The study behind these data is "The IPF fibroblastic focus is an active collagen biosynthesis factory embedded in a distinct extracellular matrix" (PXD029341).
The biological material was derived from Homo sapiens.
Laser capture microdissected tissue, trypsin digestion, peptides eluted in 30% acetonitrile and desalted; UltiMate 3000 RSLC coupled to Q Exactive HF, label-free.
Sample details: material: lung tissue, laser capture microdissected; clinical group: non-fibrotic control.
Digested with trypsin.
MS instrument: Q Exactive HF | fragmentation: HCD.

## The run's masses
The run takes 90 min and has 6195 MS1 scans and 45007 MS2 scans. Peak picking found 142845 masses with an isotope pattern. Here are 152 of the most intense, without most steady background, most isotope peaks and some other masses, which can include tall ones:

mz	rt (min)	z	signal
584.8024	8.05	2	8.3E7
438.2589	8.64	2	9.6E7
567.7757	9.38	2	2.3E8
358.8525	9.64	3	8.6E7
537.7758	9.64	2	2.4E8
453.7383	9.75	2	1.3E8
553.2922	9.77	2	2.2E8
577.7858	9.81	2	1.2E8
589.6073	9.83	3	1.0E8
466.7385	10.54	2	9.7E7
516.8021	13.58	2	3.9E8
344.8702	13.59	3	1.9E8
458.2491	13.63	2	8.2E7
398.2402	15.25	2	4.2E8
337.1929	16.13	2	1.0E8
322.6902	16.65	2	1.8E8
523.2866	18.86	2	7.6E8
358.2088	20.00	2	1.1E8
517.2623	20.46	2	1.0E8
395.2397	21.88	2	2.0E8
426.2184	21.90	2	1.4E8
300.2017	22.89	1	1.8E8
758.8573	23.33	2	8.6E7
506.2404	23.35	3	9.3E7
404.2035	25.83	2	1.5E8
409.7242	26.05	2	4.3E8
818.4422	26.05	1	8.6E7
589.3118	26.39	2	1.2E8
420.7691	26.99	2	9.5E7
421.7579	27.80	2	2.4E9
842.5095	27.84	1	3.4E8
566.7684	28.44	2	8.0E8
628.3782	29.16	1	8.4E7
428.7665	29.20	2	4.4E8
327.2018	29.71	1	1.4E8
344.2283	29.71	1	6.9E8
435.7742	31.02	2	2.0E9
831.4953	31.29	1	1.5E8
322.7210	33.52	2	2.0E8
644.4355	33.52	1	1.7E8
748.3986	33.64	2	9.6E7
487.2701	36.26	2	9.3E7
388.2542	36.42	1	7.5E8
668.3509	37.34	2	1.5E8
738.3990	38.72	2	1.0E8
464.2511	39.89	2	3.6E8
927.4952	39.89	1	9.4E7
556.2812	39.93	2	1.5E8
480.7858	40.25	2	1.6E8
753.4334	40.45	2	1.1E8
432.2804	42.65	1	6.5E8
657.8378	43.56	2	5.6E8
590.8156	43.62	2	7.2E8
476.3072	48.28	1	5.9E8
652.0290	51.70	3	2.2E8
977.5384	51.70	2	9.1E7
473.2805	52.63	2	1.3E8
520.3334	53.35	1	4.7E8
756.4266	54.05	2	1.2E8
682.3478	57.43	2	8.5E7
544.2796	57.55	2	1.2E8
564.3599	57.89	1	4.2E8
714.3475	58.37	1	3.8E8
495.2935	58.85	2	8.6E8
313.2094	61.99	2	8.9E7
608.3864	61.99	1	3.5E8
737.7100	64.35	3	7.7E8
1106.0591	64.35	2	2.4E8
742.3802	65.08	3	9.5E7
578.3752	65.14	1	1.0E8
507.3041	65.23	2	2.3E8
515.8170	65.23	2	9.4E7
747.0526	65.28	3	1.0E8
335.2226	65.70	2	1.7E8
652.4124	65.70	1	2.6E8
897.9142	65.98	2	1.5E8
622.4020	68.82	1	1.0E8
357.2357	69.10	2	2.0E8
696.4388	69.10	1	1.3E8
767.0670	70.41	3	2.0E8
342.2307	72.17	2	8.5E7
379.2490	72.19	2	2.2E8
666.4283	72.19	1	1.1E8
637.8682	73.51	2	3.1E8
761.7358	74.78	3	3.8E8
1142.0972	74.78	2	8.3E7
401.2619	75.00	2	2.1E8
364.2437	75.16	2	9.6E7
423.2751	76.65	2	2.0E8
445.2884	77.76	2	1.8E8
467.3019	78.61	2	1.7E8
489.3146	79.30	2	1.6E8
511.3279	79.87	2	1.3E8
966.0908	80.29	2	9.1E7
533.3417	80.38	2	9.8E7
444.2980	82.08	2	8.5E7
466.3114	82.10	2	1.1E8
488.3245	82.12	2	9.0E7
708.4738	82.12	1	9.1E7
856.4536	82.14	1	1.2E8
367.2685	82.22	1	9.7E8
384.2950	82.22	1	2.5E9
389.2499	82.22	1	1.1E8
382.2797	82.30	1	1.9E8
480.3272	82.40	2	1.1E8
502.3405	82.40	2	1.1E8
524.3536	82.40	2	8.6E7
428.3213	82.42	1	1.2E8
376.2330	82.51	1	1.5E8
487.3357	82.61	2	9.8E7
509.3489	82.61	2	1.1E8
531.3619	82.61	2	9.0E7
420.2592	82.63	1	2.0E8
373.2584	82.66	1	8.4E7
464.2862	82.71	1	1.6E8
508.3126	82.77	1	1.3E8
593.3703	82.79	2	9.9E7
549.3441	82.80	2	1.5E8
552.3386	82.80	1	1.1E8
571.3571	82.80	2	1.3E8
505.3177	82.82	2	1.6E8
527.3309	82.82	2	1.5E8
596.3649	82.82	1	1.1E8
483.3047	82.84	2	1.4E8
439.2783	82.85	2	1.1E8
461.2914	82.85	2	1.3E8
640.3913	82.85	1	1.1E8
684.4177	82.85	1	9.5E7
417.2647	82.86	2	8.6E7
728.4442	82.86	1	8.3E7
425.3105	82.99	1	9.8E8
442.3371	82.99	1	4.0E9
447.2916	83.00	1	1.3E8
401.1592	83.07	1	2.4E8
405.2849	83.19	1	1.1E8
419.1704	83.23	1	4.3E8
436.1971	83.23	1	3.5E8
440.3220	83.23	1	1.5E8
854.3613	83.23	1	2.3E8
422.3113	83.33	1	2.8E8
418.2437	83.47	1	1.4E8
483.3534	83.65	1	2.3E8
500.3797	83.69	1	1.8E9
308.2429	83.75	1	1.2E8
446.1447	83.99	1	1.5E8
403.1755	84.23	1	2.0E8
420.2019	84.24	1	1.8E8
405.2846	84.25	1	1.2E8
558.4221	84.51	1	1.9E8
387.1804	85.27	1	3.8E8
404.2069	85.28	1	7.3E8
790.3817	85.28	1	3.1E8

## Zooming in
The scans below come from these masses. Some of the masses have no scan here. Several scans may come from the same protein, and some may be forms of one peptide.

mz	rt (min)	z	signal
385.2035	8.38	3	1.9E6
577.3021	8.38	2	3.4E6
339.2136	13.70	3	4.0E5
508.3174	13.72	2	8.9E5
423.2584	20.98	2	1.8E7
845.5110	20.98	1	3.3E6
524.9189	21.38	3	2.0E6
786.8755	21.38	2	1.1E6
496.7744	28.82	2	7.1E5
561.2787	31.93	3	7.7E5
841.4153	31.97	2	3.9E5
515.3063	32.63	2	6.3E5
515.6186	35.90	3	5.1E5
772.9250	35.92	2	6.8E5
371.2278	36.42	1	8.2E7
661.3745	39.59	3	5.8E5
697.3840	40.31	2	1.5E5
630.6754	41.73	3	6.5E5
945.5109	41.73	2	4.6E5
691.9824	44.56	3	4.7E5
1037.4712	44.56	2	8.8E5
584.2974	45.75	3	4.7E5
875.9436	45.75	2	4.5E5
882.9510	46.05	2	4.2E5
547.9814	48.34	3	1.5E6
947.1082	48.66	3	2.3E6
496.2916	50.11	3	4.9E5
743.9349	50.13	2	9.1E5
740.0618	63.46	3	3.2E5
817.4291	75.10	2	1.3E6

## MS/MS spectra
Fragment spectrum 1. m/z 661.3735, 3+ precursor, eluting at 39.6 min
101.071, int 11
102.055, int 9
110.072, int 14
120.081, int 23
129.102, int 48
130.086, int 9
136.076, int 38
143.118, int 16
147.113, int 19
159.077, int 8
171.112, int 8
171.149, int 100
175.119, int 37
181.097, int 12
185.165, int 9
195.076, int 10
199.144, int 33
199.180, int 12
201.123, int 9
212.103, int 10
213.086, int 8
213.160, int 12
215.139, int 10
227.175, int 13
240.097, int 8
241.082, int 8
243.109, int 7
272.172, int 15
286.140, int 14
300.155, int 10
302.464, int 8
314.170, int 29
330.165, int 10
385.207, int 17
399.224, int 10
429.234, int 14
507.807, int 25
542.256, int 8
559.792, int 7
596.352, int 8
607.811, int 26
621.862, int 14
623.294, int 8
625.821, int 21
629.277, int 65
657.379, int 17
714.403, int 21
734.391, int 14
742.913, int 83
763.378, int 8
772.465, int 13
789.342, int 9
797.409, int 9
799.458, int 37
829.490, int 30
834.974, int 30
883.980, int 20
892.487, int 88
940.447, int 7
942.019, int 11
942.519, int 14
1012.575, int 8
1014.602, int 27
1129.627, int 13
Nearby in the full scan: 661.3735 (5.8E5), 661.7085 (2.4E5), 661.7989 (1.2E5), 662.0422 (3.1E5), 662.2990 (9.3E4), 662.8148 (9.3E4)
Assignments: 143.118 -> LG-CO internal; 171.112 -> LG internal; 171.149 -> a2; 175.119 -> y1; 199.144 -> b2; 243.109 -> GNA internal; 286.140 -> VDA internal; 300.155 -> DAL internal; 314.170 -> b3; 385.207 -> b4; 399.224 -> VDAL internal; 507.807 -> y10^2; 621.862 -> y12^2; 657.379 -> y13^2; 714.403 -> y14^2; 734.391 -> y15-NH3^2; 742.913 -> y15^2; 772.465 -> y7; 799.458 -> y16^2; 829.490 -> y8; 834.974 -> y17^2; 883.980 -> y18-NH3^2; 892.487 -> y18^2; 942.019 -> y19^2; 942.519 -> y19^2 M+1; 1014.602 -> y10; 1129.627 -> y11
Sequences that fit: {"VVDALGNAIDGKGPIGSK(me)TR": "moderate"}

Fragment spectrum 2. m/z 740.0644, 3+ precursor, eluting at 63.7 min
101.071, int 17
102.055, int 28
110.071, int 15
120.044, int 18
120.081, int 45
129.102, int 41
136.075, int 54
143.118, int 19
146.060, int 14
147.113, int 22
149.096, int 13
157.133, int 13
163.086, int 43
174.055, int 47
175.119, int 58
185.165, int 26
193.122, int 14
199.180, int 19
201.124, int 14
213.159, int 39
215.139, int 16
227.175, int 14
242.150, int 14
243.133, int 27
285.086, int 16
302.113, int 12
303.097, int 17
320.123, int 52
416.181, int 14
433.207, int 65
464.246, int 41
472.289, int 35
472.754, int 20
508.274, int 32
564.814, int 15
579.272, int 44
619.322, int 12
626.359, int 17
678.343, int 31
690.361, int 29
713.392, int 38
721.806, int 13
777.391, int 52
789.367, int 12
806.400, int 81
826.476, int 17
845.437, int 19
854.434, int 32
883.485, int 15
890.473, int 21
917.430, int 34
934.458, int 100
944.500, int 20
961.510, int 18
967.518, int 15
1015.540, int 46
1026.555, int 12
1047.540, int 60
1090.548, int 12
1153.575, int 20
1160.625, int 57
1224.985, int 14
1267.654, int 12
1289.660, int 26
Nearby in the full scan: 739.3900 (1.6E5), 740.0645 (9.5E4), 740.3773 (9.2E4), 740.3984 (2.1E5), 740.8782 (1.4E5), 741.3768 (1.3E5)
Assignments: 101.071 -> imm. Q; 102.055 -> a1; 175.119 -> y1; 464.246 -> b9-NH3^2; 472.289 -> y4; 472.754 -> b9^2; 508.274 -> b10^2; 564.814 -> b11^2; 619.322 -> y5; 626.359 -> y6-CH4SO; 690.361 -> y6; 713.392 -> y7-CH4SO; 777.391 -> y7; 826.476 -> y8-CH4SO; 845.437 -> b8; 890.473 -> y8; 944.500 -> b9; 961.510 -> y9; 1015.540 -> b10; 1026.555 -> y10-CH4SO; 1090.548 -> y10
Sequences that fit: {"ESLAK(me)SSQVAIEALSAM(ox)PTVR": "moderate", "E(me)SLAKSSQVAIEALSAM(ox)PTVR": "very low"}

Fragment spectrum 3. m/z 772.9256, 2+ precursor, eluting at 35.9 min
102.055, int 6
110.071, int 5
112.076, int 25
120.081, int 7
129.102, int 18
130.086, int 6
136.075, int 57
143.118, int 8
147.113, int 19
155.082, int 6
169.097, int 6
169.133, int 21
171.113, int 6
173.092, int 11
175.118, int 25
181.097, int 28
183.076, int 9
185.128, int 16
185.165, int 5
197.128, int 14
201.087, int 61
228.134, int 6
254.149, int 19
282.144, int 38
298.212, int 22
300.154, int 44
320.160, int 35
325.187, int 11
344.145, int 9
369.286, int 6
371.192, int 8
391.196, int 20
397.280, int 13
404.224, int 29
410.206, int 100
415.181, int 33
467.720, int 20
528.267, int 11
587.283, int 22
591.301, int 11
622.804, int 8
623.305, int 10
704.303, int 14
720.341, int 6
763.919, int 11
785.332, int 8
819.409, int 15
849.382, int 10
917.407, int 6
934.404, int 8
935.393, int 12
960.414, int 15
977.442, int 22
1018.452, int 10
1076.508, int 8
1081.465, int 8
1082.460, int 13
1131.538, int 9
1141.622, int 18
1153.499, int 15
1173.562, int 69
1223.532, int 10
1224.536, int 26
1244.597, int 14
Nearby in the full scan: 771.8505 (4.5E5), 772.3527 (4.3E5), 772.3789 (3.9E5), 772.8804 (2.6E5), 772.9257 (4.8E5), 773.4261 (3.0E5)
Assignments: 175.118 -> y1; 185.128 -> b2; 298.212 -> b3; 369.286 -> a4; 397.280 -> b4; 404.224 -> y3; 410.206 -> y7^2; 467.720 -> y8^2; 763.919 -> precursor-H2O^2; 819.409 -> y7; 917.407 -> y8-NH3; 1018.452 -> y9-NH3; 1131.538 -> y10-NH3; 1141.622 -> b11
Sequences that fit: {"IALVITDGRSDTQR": "very high"}

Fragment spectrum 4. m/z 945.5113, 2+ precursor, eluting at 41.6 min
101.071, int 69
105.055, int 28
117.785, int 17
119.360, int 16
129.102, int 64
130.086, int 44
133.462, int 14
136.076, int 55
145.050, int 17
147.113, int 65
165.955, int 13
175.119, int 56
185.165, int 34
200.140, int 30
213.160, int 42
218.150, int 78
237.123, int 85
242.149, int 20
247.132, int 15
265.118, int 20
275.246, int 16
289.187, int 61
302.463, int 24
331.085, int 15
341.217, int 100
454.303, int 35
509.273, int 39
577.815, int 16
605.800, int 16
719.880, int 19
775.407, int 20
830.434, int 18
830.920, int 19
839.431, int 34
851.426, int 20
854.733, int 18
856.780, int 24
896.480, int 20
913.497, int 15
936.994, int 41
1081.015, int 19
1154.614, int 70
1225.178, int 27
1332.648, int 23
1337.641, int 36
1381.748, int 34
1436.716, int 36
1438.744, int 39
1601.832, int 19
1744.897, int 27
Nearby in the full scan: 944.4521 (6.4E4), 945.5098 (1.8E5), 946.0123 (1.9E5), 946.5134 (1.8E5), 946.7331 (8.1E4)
Assignments: 101.071 -> imm. Q; 129.102 -> y1-H2O; 130.086 -> y1-NH3; 136.076 -> imm. Y; 147.113 -> y1; 185.165 -> a2; 200.140 -> y2-H2O; 213.160 -> b2; 218.150 -> y2; 242.149 -> LQ internal; 289.187 -> y3; 341.217 -> b3; 454.303 -> b4; 509.273 -> y5; 577.815 -> b10^2; 719.880 -> b13^2; 775.407 -> y14^2; 830.434 -> y15-H2O^2; 830.920 -> y15-NH3^2; 839.431 -> y15^2; 851.426 -> y8; 936.994 -> precursor-NH3^2; 1154.614 -> b10; 1337.641 -> y12; 1381.748 -> b12; 1436.716 -> y13; 1438.744 -> b13; 1601.832 -> b14
Sequences that fit: {"VLQIVTNRDDVQGYAAK": "very high"}

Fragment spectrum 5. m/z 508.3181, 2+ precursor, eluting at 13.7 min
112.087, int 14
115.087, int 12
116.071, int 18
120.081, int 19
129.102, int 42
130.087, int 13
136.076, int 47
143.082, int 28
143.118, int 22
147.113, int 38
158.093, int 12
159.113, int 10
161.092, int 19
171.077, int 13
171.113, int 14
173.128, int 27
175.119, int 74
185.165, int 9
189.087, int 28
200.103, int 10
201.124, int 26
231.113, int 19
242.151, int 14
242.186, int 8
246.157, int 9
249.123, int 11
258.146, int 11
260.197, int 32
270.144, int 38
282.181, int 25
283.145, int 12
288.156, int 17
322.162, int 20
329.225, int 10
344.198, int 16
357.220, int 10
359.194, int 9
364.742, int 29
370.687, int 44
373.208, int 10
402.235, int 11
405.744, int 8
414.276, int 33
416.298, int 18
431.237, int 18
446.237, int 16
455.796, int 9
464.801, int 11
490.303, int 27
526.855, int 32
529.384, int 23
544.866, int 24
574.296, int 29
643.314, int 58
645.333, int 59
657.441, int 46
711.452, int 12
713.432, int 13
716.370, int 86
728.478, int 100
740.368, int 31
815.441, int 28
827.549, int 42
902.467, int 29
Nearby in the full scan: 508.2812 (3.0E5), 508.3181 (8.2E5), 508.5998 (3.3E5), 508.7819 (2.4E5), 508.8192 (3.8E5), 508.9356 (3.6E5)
Assignments: 112.087 -> imm. R-NH3; 158.093 -> y1-NH3; 161.092 -> a2; 171.077 -> b2-H2O; 175.119 -> y1; 189.087 -> b2; 270.144 -> b3-H2O; 288.156 -> b3; 329.225 -> y5^2; 359.194 -> b4; 364.742 -> y6^2; 414.276 -> y7^2; 416.298 -> y3; 455.796 -> y8-H2O^2; 464.801 -> y8^2; 529.384 -> y4; 657.441 -> y5; 711.452 -> y6-NH3; 728.478 -> y6; 827.549 -> y7
Sequences that fit: {"STVAQLVK(me)R": "high"}

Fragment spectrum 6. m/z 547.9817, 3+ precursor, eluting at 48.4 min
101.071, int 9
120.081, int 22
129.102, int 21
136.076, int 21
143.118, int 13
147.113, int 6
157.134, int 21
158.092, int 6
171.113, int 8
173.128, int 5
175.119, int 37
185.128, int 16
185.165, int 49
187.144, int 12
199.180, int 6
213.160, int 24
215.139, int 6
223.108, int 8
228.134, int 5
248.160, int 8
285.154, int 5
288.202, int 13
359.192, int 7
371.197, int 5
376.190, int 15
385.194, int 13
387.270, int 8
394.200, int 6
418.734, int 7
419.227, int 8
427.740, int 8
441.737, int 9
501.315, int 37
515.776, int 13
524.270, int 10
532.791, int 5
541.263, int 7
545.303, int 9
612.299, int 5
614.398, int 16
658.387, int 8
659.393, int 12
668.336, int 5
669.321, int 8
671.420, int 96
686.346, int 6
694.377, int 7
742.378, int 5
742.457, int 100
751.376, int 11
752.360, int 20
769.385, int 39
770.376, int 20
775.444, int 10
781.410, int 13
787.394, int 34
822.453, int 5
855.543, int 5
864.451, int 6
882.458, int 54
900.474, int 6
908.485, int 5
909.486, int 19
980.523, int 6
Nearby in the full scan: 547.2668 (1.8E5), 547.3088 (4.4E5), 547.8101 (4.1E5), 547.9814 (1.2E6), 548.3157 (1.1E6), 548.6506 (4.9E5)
Assignments: 101.071 -> a1; 158.092 -> y1-NH3; 175.119 -> y1; 288.202 -> y2; 385.194 -> b8-H2O^2; 394.200 -> b8^2; 441.737 -> b9-H2O^2; 541.263 -> b5-NH3; 612.299 -> b6-NH3; 742.457 -> y6; 769.385 -> b8-H2O; 770.376 -> b8-NH3; 787.394 -> b8; 855.543 -> y7; 882.458 -> b9-H2O; 900.474 -> b9
Sequences that fit: {"QAARMAASLGRQLLR": "high"}

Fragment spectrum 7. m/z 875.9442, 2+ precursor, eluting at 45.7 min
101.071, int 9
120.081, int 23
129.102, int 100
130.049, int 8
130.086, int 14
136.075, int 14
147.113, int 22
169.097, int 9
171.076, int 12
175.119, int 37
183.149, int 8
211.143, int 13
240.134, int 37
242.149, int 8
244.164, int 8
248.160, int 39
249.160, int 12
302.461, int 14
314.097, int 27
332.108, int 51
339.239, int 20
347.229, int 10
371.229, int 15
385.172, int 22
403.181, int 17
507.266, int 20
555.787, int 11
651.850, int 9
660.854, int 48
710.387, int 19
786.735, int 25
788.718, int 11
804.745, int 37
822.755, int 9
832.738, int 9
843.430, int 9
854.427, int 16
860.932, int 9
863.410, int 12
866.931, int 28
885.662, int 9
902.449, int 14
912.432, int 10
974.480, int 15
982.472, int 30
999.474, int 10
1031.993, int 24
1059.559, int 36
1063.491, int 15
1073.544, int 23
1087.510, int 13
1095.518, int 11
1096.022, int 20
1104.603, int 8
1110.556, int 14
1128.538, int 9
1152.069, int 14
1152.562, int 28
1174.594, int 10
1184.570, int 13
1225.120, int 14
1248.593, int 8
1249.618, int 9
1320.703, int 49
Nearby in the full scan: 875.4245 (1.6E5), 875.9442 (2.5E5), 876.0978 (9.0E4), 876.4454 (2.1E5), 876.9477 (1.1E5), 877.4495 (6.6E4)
Assignments: 120.081 -> imm. F; 129.102 -> y1-H2O; 130.086 -> y1-NH3; 147.113 -> y1; 248.160 -> y2; 314.097 -> b3-H2O; 332.108 -> b3; 339.239 -> PLK internal; 347.229 -> y3; 555.787 -> y9^2; 651.850 -> y11-H2O^2; 660.854 -> y11^2; 710.387 -> y12^2; 863.410 -> y7-H2O; 866.931 -> precursor-H2O^2; 982.472 -> y8; 1110.556 -> y9; 1128.538 -> b10; 1320.703 -> y11
Sequences that fit: {"ESDVPLKTEEFEVTK": "very high"}

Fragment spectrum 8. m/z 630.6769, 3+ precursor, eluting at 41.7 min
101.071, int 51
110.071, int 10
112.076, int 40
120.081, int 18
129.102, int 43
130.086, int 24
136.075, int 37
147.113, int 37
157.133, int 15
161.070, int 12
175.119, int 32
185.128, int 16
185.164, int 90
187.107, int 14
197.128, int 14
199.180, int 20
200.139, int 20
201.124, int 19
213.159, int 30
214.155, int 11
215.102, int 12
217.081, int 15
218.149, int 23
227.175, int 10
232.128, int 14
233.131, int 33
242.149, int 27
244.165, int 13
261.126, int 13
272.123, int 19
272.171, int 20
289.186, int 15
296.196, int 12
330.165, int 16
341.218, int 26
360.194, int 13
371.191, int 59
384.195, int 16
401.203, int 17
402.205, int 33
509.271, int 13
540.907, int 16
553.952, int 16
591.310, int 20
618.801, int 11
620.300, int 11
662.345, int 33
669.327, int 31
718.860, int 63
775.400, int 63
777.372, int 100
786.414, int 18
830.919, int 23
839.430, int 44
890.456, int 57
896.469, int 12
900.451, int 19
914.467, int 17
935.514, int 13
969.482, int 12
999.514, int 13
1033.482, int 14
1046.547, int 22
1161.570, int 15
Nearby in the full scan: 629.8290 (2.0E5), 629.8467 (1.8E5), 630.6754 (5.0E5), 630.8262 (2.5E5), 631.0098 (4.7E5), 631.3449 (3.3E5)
The same neutral mass as scan 4, at another charge and at about the same time. The peaks in common include that scan's b2, b3, y1, y2, y3, y5, y14^2 and y15^2.
Assignments: 101.071 -> imm. Q; 129.102 -> y1-H2O; 130.086 -> y1-NH3; 136.075 -> imm. Y; 147.113 -> y1; 185.164 -> a2; 200.139 -> y2-H2O; 201.124 -> y2-NH3; 213.159 -> b2; 218.149 -> y2; 289.186 -> y3; 341.218 -> b3; 509.271 -> y5; 618.801 -> y11^2; 620.300 -> y6-NH3; 669.327 -> y12^2; 718.860 -> y13^2; 775.400 -> y14^2; 830.919 -> y15-NH3^2; 839.430 -> y15^2
Sequences that fit: {"VLQIVTNRDDVQGYAAK": "very high"}

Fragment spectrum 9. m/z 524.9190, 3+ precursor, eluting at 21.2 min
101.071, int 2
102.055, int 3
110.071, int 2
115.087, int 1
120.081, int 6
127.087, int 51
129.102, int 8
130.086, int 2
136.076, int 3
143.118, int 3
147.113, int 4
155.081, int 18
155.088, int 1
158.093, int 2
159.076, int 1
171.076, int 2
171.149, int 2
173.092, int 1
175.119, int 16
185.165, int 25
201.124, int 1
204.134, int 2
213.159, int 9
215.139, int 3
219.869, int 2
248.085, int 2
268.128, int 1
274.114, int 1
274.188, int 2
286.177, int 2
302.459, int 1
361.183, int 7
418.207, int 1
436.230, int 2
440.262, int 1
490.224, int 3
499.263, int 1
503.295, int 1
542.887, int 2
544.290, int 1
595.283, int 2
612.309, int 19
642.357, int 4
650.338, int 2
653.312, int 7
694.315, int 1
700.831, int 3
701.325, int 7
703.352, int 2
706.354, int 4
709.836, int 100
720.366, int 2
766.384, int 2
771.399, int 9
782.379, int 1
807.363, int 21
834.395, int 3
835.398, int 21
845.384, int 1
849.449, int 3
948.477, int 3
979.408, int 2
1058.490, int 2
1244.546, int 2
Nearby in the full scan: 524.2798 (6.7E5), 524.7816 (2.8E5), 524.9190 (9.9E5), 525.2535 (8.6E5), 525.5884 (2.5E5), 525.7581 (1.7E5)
Assignments: 102.055 -> imm. E; 120.081 -> imm. F; 127.087 -> a2; 155.081 -> b2; 158.093 -> y1-NH3; 171.076 -> P(ox)G internal; 175.119 -> y1; 268.128 -> b3; 361.183 -> y3; 440.262 -> P(ox)GLR internal; 490.224 -> y4; 612.309 -> P(ox)GLRGD internal; 653.312 -> y12^2; 694.315 -> y6; 700.831 -> y13-H2O^2; 701.325 -> y13-NH3^2; 709.836 -> y13^2; 766.384 -> b8; 807.363 -> y7; 979.408 -> y9
Sequences that fit: {"GPP(ox)GLRGDP(ox)GFEGER": "high"}

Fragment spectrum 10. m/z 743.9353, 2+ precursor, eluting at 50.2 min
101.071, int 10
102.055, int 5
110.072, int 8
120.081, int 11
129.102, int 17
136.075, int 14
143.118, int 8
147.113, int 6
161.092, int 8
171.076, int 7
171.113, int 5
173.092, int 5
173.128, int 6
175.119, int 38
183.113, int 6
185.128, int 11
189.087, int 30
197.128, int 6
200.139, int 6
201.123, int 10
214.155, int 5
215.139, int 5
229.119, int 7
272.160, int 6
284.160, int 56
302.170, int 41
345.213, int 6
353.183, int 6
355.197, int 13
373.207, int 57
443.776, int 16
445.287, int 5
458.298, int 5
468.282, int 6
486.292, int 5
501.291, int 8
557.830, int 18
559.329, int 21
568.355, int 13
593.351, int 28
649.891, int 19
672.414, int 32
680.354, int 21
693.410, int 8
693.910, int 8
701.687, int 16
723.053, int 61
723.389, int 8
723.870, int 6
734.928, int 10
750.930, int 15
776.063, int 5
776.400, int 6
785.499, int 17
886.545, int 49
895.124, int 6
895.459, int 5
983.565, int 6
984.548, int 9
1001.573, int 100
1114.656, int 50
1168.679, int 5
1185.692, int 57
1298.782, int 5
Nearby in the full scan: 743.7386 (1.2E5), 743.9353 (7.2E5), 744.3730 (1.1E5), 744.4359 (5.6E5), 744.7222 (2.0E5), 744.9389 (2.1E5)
Assignments: 101.071 -> imm. Q; 161.092 -> a2; 171.076 -> b2-H2O; 173.128 -> SI-CO internal; 175.119 -> y1; 183.113 -> SI-H2O internal; 185.128 -> IA internal; 189.087 -> b2; 197.128 -> TI-H2O internal; 201.123 -> SI internal; 215.139 -> TI internal; 229.119 -> ID internal; 272.160 -> SIA internal; 284.160 -> b3-H2O; 302.170 -> b3; 345.213 -> a4; 355.197 -> b4-H2O; 373.207 -> b4; 443.776 -> y7^2; 445.287 -> y3; 458.298 -> a5; 468.282 -> b5-H2O; 486.292 -> b5; 501.291 -> y8^2; 557.830 -> y9^2; 559.329 -> y4; 593.351 -> y10^2; 649.891 -> y11^2; 672.414 -> y5; 693.410 -> y12^2; 693.910 -> y12^2 M+1; 734.928 -> precursor-H2O^2; 785.499 -> y6; 886.545 -> y7; 983.565 -> y8-H2O; 984.548 -> y8-NH3; 1001.573 -> y8; 1114.656 -> y9; 1185.692 -> y10; 1298.782 -> y11
Sequences that fit: {"TSIAIDTIINQK(me)R": "high"}

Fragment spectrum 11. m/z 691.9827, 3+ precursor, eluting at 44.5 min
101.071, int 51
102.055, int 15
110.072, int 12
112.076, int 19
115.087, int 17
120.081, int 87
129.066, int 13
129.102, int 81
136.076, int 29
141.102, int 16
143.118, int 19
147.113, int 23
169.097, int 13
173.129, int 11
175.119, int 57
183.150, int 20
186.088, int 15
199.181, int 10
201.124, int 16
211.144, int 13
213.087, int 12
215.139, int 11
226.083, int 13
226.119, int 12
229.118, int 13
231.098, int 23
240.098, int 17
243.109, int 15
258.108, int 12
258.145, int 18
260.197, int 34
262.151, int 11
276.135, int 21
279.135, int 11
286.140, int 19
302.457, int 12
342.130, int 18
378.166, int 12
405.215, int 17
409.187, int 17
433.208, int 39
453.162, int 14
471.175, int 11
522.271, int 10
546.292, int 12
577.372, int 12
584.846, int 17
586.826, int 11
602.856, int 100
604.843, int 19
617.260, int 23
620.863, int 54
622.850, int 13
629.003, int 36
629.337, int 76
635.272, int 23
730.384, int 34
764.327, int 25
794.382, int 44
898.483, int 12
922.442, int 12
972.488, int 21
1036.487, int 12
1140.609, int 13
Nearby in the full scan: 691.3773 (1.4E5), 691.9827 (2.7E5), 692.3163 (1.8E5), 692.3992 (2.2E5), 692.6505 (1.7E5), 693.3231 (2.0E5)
Assignments: 101.071 -> a1; 102.055 -> imm. E; 120.081 -> imm. F; 175.119 -> y1; 240.098 -> b2-H2O; 258.108 -> b2; 262.151 -> y2; 342.130 -> b3-NH3; 378.166 -> TEF internal; 409.187 -> y3; 471.175 -> b4-NH3; 522.271 -> y4; 617.260 -> b5-H2O; 629.337 -> y6-CH4SO; 635.272 -> b5; 730.384 -> y7-CH4SO; 764.327 -> b6-H2O; 794.382 -> y7; 922.442 -> y8; 972.488 -> y9-CH4SO; 1036.487 -> y9
Sequences that fit: {"QETEFFQQNQTGNIM(ox)SR": "very high"}

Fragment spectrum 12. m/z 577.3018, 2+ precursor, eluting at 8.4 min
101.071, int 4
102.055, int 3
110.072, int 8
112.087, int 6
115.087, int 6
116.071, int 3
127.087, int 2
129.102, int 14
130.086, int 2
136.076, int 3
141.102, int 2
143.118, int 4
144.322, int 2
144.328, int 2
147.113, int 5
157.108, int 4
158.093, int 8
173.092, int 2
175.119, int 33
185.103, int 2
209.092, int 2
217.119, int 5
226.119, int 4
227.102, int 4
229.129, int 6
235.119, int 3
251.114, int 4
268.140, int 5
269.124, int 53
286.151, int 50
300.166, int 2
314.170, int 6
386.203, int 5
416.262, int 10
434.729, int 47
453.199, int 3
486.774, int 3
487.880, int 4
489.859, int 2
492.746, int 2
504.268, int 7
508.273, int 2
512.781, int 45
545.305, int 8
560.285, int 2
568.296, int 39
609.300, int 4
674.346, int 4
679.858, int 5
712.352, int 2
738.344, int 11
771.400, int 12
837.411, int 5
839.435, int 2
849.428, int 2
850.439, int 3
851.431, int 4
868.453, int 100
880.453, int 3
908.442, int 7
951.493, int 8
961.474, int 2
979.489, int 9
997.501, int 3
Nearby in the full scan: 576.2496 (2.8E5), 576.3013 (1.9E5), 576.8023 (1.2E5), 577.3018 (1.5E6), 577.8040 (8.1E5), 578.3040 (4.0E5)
Assignments: 102.055 -> a1; 112.087 -> imm. R-NH3; 157.108 -> y1-H2O; 158.093 -> y1-NH3; 175.119 -> y1; 209.092 -> PE-H2O internal; 227.102 -> PE internal; 229.129 -> y2-NH3; 268.140 -> b2-H2O; 269.124 -> b2-NH3; 286.151 -> b2; 300.166 -> y3-NH3; 386.203 -> y7^2; 416.262 -> y4; 434.729 -> y8^2; 453.199 -> PPEE internal; 504.268 -> y9-NH3^2; 512.781 -> y9^2; 545.305 -> y5; 568.296 -> precursor-H2O^2; 609.300 -> b5; 674.346 -> y6; 738.344 -> b6; 771.400 -> y7; 837.411 -> b7; 850.439 -> y8-H2O; 851.431 -> y8-NH3; 868.453 -> y8; 880.453 -> a8; 908.442 -> b8; 951.493 -> a9; 961.474 -> b9-H2O; 979.489 -> b9
Sequences that fit: {"ERPPEEVAAR": "very high"}

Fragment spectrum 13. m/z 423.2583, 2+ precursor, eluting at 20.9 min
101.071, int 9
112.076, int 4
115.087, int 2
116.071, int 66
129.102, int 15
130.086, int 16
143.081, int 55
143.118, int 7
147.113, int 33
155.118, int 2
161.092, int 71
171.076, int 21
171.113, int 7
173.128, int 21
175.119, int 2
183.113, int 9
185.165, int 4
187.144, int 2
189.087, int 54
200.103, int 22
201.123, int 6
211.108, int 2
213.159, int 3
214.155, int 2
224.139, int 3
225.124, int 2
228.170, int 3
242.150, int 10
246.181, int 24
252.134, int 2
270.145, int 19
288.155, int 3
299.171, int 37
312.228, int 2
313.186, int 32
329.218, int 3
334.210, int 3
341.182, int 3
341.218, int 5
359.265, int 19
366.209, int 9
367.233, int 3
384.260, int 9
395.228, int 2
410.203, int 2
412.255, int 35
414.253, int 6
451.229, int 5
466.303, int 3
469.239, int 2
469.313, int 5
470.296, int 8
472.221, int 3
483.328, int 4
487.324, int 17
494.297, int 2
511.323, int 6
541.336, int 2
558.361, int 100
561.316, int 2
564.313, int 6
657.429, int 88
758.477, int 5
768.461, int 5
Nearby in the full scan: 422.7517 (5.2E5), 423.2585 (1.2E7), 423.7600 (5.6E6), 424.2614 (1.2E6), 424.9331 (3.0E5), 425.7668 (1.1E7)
Compared with scan 5, this peptide measures about 170.12 Da lighter. Shared peaks include that scan's b2 and b3. Moved by the same mass: that scan's y3 to 246.181 (y2 here), y4 to 359.265 (y3 here), y5 to 487.324 (y4 here), y6 to 558.361 (y5 here), y7 to 657.429 (y6 here).
Assignments: 101.071 -> imm. Q; 129.102 -> y1-H2O; 130.086 -> y1-NH3; 143.118 -> VA-CO internal; 147.113 -> y1; 161.092 -> a2; 171.076 -> b2-H2O; 171.113 -> VA internal; 173.128 -> TV-CO internal; 183.113 -> TV-H2O internal; 185.165 -> LV-CO internal; 189.087 -> b2; 200.103 -> AQ internal; 201.123 -> TV internal; 213.159 -> LV internal; 214.155 -> QL-CO internal; 228.170 -> y2-H2O; 242.150 -> QL internal; 246.181 -> y2; 270.145 -> b3-H2O; 288.155 -> b3; 299.171 -> VAQ internal; 313.186 -> AQL internal; 329.218 -> y6^2; 341.182 -> b4-H2O; 341.218 -> QLV internal; 359.265 -> y3; 412.255 -> VAQL internal; 414.253 -> precursor-H2O^2; 469.239 -> b5-H2O; 469.313 -> y4-H2O; 470.296 -> y4-NH3; 487.324 -> y4; 541.336 -> y5-NH3; 558.361 -> y5; 657.429 -> y6; 758.477 -> y7
Sequences that fit: {"STVAQLVK": "very high"}

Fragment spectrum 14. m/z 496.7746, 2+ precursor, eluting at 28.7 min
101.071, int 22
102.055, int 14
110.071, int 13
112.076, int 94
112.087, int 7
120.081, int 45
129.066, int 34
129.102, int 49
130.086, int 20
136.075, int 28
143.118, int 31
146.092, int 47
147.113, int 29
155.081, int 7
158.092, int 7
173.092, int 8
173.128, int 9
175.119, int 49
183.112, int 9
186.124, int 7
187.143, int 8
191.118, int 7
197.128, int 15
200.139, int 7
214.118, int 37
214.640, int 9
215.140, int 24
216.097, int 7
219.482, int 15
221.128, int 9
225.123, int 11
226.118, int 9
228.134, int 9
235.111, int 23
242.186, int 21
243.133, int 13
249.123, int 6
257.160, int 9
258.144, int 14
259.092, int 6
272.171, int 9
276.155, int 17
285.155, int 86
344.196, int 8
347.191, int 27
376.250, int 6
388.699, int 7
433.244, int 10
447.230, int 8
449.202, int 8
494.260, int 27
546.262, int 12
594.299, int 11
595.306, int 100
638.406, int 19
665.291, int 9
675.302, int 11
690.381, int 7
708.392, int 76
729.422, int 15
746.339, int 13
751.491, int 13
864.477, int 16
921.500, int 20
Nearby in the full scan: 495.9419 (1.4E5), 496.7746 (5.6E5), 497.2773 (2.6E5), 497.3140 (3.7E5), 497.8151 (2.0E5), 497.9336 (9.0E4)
Assignments: 101.071 -> a2; 102.055 -> imm. E; 120.081 -> imm. F; 129.066 -> b2; 129.102 -> y1-H2O; 130.086 -> y1-NH3; 147.113 -> y1; 186.124 -> GK(fo)-CO internal; 187.143 -> IT-CO internal; 197.128 -> IT-H2O internal; 214.118 -> GK(fo) internal; 215.140 -> IT internal; 221.128 -> TF-CO internal; 249.123 -> TF internal; 257.160 -> a3; 258.144 -> y2-H2O; 276.155 -> y2; 285.155 -> b3; 347.191 -> y3; 433.244 -> ITFA internal; 449.202 -> TFAE internal; 494.260 -> y4; 595.306 -> y5; 690.381 -> y6-H2O; 708.392 -> y6; 864.477 -> y7; 921.500 -> y8
Sequences that fit: {"AGK(fo)ITFAEK": "high"}

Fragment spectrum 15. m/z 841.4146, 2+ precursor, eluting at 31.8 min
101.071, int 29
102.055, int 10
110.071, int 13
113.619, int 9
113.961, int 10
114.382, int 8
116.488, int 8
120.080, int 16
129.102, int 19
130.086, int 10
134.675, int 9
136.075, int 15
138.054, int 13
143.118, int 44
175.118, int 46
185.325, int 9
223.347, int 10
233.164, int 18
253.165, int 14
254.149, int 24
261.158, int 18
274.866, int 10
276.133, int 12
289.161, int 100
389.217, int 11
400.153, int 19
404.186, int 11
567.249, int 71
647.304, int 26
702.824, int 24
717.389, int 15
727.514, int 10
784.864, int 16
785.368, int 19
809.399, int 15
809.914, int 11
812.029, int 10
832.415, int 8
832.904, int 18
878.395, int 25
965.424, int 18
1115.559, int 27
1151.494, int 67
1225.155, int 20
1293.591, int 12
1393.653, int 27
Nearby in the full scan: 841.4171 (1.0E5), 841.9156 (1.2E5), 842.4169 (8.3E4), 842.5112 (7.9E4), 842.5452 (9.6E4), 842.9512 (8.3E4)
Assignments: 101.071 -> imm. Q; 102.055 -> imm. E; 120.080 -> imm. F; 136.075 -> imm. Y; 175.118 -> y1; 233.164 -> a2; 261.158 -> b2; 276.133 -> FQ internal; 289.161 -> y3; 389.217 -> b3; 404.186 -> y4; 567.249 -> y5; 647.304 -> y12^2; 702.824 -> y13-NH3^2; 717.389 -> b6; 784.864 -> y14^2; 785.368 -> y14^2 M+1; 832.904 -> precursor-NH3^2; 878.395 -> y8; 965.424 -> y9; 1115.559 -> b10; 1151.494 -> y11; 1293.591 -> y12; 1393.653 -> b12
Sequences that fit: {"IFQK(me)GESPVDYDGGR": "high"}

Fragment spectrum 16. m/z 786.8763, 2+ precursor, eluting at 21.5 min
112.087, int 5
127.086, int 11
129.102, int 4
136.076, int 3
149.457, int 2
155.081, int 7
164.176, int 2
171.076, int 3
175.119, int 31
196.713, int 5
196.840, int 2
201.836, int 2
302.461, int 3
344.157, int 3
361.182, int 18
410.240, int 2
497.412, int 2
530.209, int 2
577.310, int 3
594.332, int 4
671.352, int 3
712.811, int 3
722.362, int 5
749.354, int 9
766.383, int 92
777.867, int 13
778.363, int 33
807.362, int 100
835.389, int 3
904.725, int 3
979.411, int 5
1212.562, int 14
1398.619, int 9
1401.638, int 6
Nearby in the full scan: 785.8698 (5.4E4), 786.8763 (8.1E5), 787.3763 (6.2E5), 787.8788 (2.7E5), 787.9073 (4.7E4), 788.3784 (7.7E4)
Assignments: 112.087 -> imm. R-NH3; 127.086 -> a2; 155.081 -> b2; 171.076 -> P(ox)G internal; 175.119 -> y1; 344.157 -> y3-NH3; 361.182 -> y3; 577.310 -> b6-NH3; 594.332 -> b6; 749.354 -> b8-NH3; 766.383 -> b8; 777.867 -> precursor-H2O^2; 778.363 -> precursor-NH3^2; 807.362 -> y7; 979.411 -> y9; 1212.562 -> b12; 1398.619 -> b14; 1401.638 -> y13-NH3
Sequences that fit: {"GPP(ox)GLRGDP(ox)GFEGER": "very low"}

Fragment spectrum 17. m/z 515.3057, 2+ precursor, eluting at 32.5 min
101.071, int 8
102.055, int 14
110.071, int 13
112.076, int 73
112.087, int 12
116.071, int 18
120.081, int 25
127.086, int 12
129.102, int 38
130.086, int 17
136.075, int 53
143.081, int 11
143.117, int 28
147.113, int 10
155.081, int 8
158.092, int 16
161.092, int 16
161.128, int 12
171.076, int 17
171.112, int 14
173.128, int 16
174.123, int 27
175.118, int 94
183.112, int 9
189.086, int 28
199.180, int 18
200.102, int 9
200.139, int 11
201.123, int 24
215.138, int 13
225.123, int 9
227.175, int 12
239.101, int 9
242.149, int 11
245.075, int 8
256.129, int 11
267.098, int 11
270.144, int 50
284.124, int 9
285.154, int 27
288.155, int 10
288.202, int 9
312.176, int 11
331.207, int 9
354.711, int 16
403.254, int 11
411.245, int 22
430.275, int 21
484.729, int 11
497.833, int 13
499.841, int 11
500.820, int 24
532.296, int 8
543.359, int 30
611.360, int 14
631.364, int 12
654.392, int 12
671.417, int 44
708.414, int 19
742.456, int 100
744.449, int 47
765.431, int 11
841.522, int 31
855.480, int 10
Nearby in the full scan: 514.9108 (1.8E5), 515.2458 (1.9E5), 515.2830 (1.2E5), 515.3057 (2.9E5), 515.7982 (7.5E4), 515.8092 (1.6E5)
Compared with scan 5, this peptide measures about 13.98 Da heavier. The peaks in common include that scan's b2, b3 and y1. Moved by the same mass: that scan's y3 to 430.275, y4 to 543.359, y5 to 671.417, y6 to 742.456, y7 to 841.522.
Assignments: 101.071 -> imm. Q; 112.087 -> imm. R-NH3; 158.092 -> y1-NH3; 161.092 -> a2; 171.076 -> b2-H2O; 175.118 -> y1; 189.086 -> b2; 270.144 -> b3-H2O; 288.155 -> b3; 331.207 -> y2; 430.275 -> y3; 543.359 -> y4; 654.392 -> y5-NH3; 671.417 -> y5; 742.456 -> y6; 841.522 -> y7
Sequences that fit: {"STVAQLVK(fo)R": "high"}

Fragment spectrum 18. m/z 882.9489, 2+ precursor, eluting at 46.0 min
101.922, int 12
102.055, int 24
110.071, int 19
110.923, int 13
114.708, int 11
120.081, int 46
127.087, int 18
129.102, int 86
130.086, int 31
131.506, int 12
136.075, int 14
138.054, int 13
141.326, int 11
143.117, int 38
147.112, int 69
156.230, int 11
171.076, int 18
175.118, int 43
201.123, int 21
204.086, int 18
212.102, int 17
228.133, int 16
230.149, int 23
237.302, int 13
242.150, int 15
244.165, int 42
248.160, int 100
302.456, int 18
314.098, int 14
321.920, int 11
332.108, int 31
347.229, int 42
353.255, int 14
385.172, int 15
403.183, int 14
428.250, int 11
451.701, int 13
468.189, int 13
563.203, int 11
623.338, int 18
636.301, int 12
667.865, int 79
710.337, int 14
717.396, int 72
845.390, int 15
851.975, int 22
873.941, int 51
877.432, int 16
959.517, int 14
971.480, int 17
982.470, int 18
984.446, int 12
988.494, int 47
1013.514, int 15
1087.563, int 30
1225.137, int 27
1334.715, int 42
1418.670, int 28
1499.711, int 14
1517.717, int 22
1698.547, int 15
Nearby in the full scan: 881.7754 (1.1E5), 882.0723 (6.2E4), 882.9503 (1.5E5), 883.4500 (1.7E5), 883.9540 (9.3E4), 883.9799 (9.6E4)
Compared with scan 7, the neutral mass is about 14.01 Da heavier. Recurring here: scan 7's b3, y1, y2, y3 and y8. Shifted by that mass, divided by the ion's charge: that scan's y11 to 1334.715, y11^2 to 667.865, y12^2 to 717.396.
Assignments: 102.055 -> a1; 120.081 -> imm. F; 129.102 -> y1-H2O; 130.086 -> y1-NH3; 147.112 -> y1; 201.123 -> VT internal; 230.149 -> y2-H2O; 244.165 -> K(me)T internal; 248.160 -> y2; 314.098 -> b3-H2O; 332.108 -> b3; 347.229 -> y3; 353.255 -> PLK(me) internal; 623.338 -> y5; 667.865 -> y11^2; 717.396 -> y12^2; 873.941 -> precursor-H2O^2; 982.470 -> y8; 1013.514 -> b9; 1334.715 -> y11; 1418.670 -> b12; 1499.711 -> b13-H2O
Sequences that fit: {"ESDVPLK(me)TEEFEVTK": "high"}

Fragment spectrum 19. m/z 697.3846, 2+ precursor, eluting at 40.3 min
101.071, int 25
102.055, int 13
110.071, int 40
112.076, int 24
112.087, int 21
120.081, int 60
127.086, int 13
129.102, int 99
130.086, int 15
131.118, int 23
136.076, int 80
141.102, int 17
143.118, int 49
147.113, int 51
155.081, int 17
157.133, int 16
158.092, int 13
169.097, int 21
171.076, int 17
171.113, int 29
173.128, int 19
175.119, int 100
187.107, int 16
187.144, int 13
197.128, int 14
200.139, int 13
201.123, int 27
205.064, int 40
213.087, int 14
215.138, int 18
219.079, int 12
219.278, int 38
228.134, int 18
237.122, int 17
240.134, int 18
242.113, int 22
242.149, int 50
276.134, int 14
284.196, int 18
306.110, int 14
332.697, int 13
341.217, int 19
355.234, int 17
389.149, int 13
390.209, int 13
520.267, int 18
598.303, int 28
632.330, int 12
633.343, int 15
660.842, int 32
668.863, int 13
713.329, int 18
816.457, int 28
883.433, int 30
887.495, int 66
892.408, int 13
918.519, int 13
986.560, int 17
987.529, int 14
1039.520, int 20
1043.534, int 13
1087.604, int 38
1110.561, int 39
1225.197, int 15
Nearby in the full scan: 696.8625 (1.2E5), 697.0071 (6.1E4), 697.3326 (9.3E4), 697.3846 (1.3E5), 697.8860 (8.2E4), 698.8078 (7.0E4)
Assignments: 110.071 -> imm. H; 112.087 -> imm. R-NH3; 143.118 -> a2; 158.092 -> y1-NH3; 171.113 -> b2; 175.119 -> y1; 284.196 -> b3; 341.217 -> b7^2; 355.234 -> b4; 390.209 -> y3; 520.267 -> y9^2; 598.303 -> y5; 668.863 -> y12^2; 713.329 -> y6; 883.433 -> y8; 987.529 -> b10-NH3; 1039.520 -> y9; 1110.561 -> y10
Sequences that fit: {"GIIAK(fo)AVDHATNR": "high"}

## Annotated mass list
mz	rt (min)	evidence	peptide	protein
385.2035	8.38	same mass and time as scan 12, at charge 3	ERPPEEVAAR	IMMT
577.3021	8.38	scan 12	ERPPEEVAAR	IMMT
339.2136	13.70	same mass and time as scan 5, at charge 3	STVAQLVK(me)R	ATP5F1A
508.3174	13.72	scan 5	STVAQLVK(me)R	ATP5F1A
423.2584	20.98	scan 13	STVAQLVK	ATP5F1A
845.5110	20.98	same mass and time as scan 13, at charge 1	STVAQLVK	ATP5F1A
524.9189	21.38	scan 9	GPP(ox)GLRGDP(ox)GFEGER	COL6A1
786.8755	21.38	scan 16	GPP(ox)GLRGDP(ox)GFEGER (only a guess)	COL6A1, if the peptide is right
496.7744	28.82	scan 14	AGK(fo)ITFAEK	TFRC
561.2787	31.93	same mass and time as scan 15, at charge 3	IFQK(me)GESPVDYDGGR	PDIA6
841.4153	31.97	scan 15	IFQK(me)GESPVDYDGGR	PDIA6
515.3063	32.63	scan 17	STVAQLVK(fo)R	ATP5F1A
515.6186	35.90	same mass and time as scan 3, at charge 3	IALVITDGRSDTQR	COL6A1
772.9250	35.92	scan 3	IALVITDGRSDTQR	COL6A1
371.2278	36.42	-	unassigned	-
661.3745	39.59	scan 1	VVDALGNAIDGKGPIGSK(me)TR (uncertain)	ATP5F1A, if the peptide is right
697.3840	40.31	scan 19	GIIAK(fo)AVDHATNR	ACADVL
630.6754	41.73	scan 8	VLQIVTNRDDVQGYAAK	AP2A1
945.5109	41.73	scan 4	VLQIVTNRDDVQGYAAK	AP2A1
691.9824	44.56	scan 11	QETEFFQQNQTGNIM(ox)SR	TAP1
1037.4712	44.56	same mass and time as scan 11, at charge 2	QETEFFQQNQTGNIM(ox)SR	TAP1
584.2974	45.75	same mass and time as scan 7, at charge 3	ESDVPLKTEEFEVTK	MYDGF
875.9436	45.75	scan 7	ESDVPLKTEEFEVTK	MYDGF
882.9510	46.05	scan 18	ESDVPLK(me)TEEFEVTK	MYDGF
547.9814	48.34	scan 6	QAARMAASLGRQLLR	ACADVL
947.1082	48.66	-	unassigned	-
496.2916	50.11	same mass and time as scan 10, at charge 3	TSIAIDTIINQK(me)R	ATP5F1A
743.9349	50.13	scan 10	TSIAIDTIINQK(me)R	ATP5F1A
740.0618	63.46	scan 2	ESLAK(me)SSQVAIEALSAM(ox)PTVR (uncertain)	TAP1, if the peptide is right
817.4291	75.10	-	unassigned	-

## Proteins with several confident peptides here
- Scans 3 and 9: 2 peptides of Collagen alpha-1(VI) chain (COL6A1, P12109). These scans cover residues 257-271 and 723-736 of its 1028 residues. Scan 16 may belong here too.
- Scans 5, 10, 13 and 17: 3 peptides of ATP synthase F(1) complex subunit alpha, mitochondrial (ATP5F1A, P25705). These scans cover residues 219-231 and 254-262 of its 553 residues. Scan 1 may belong here too.
- Scans 6 and 19: 2 peptides of Very long-chain specific acyl-CoA dehydrogenase, mitochondrial (ACADVL, P49748). These scans cover residues 2-16 and 354-366 of its 655 residues.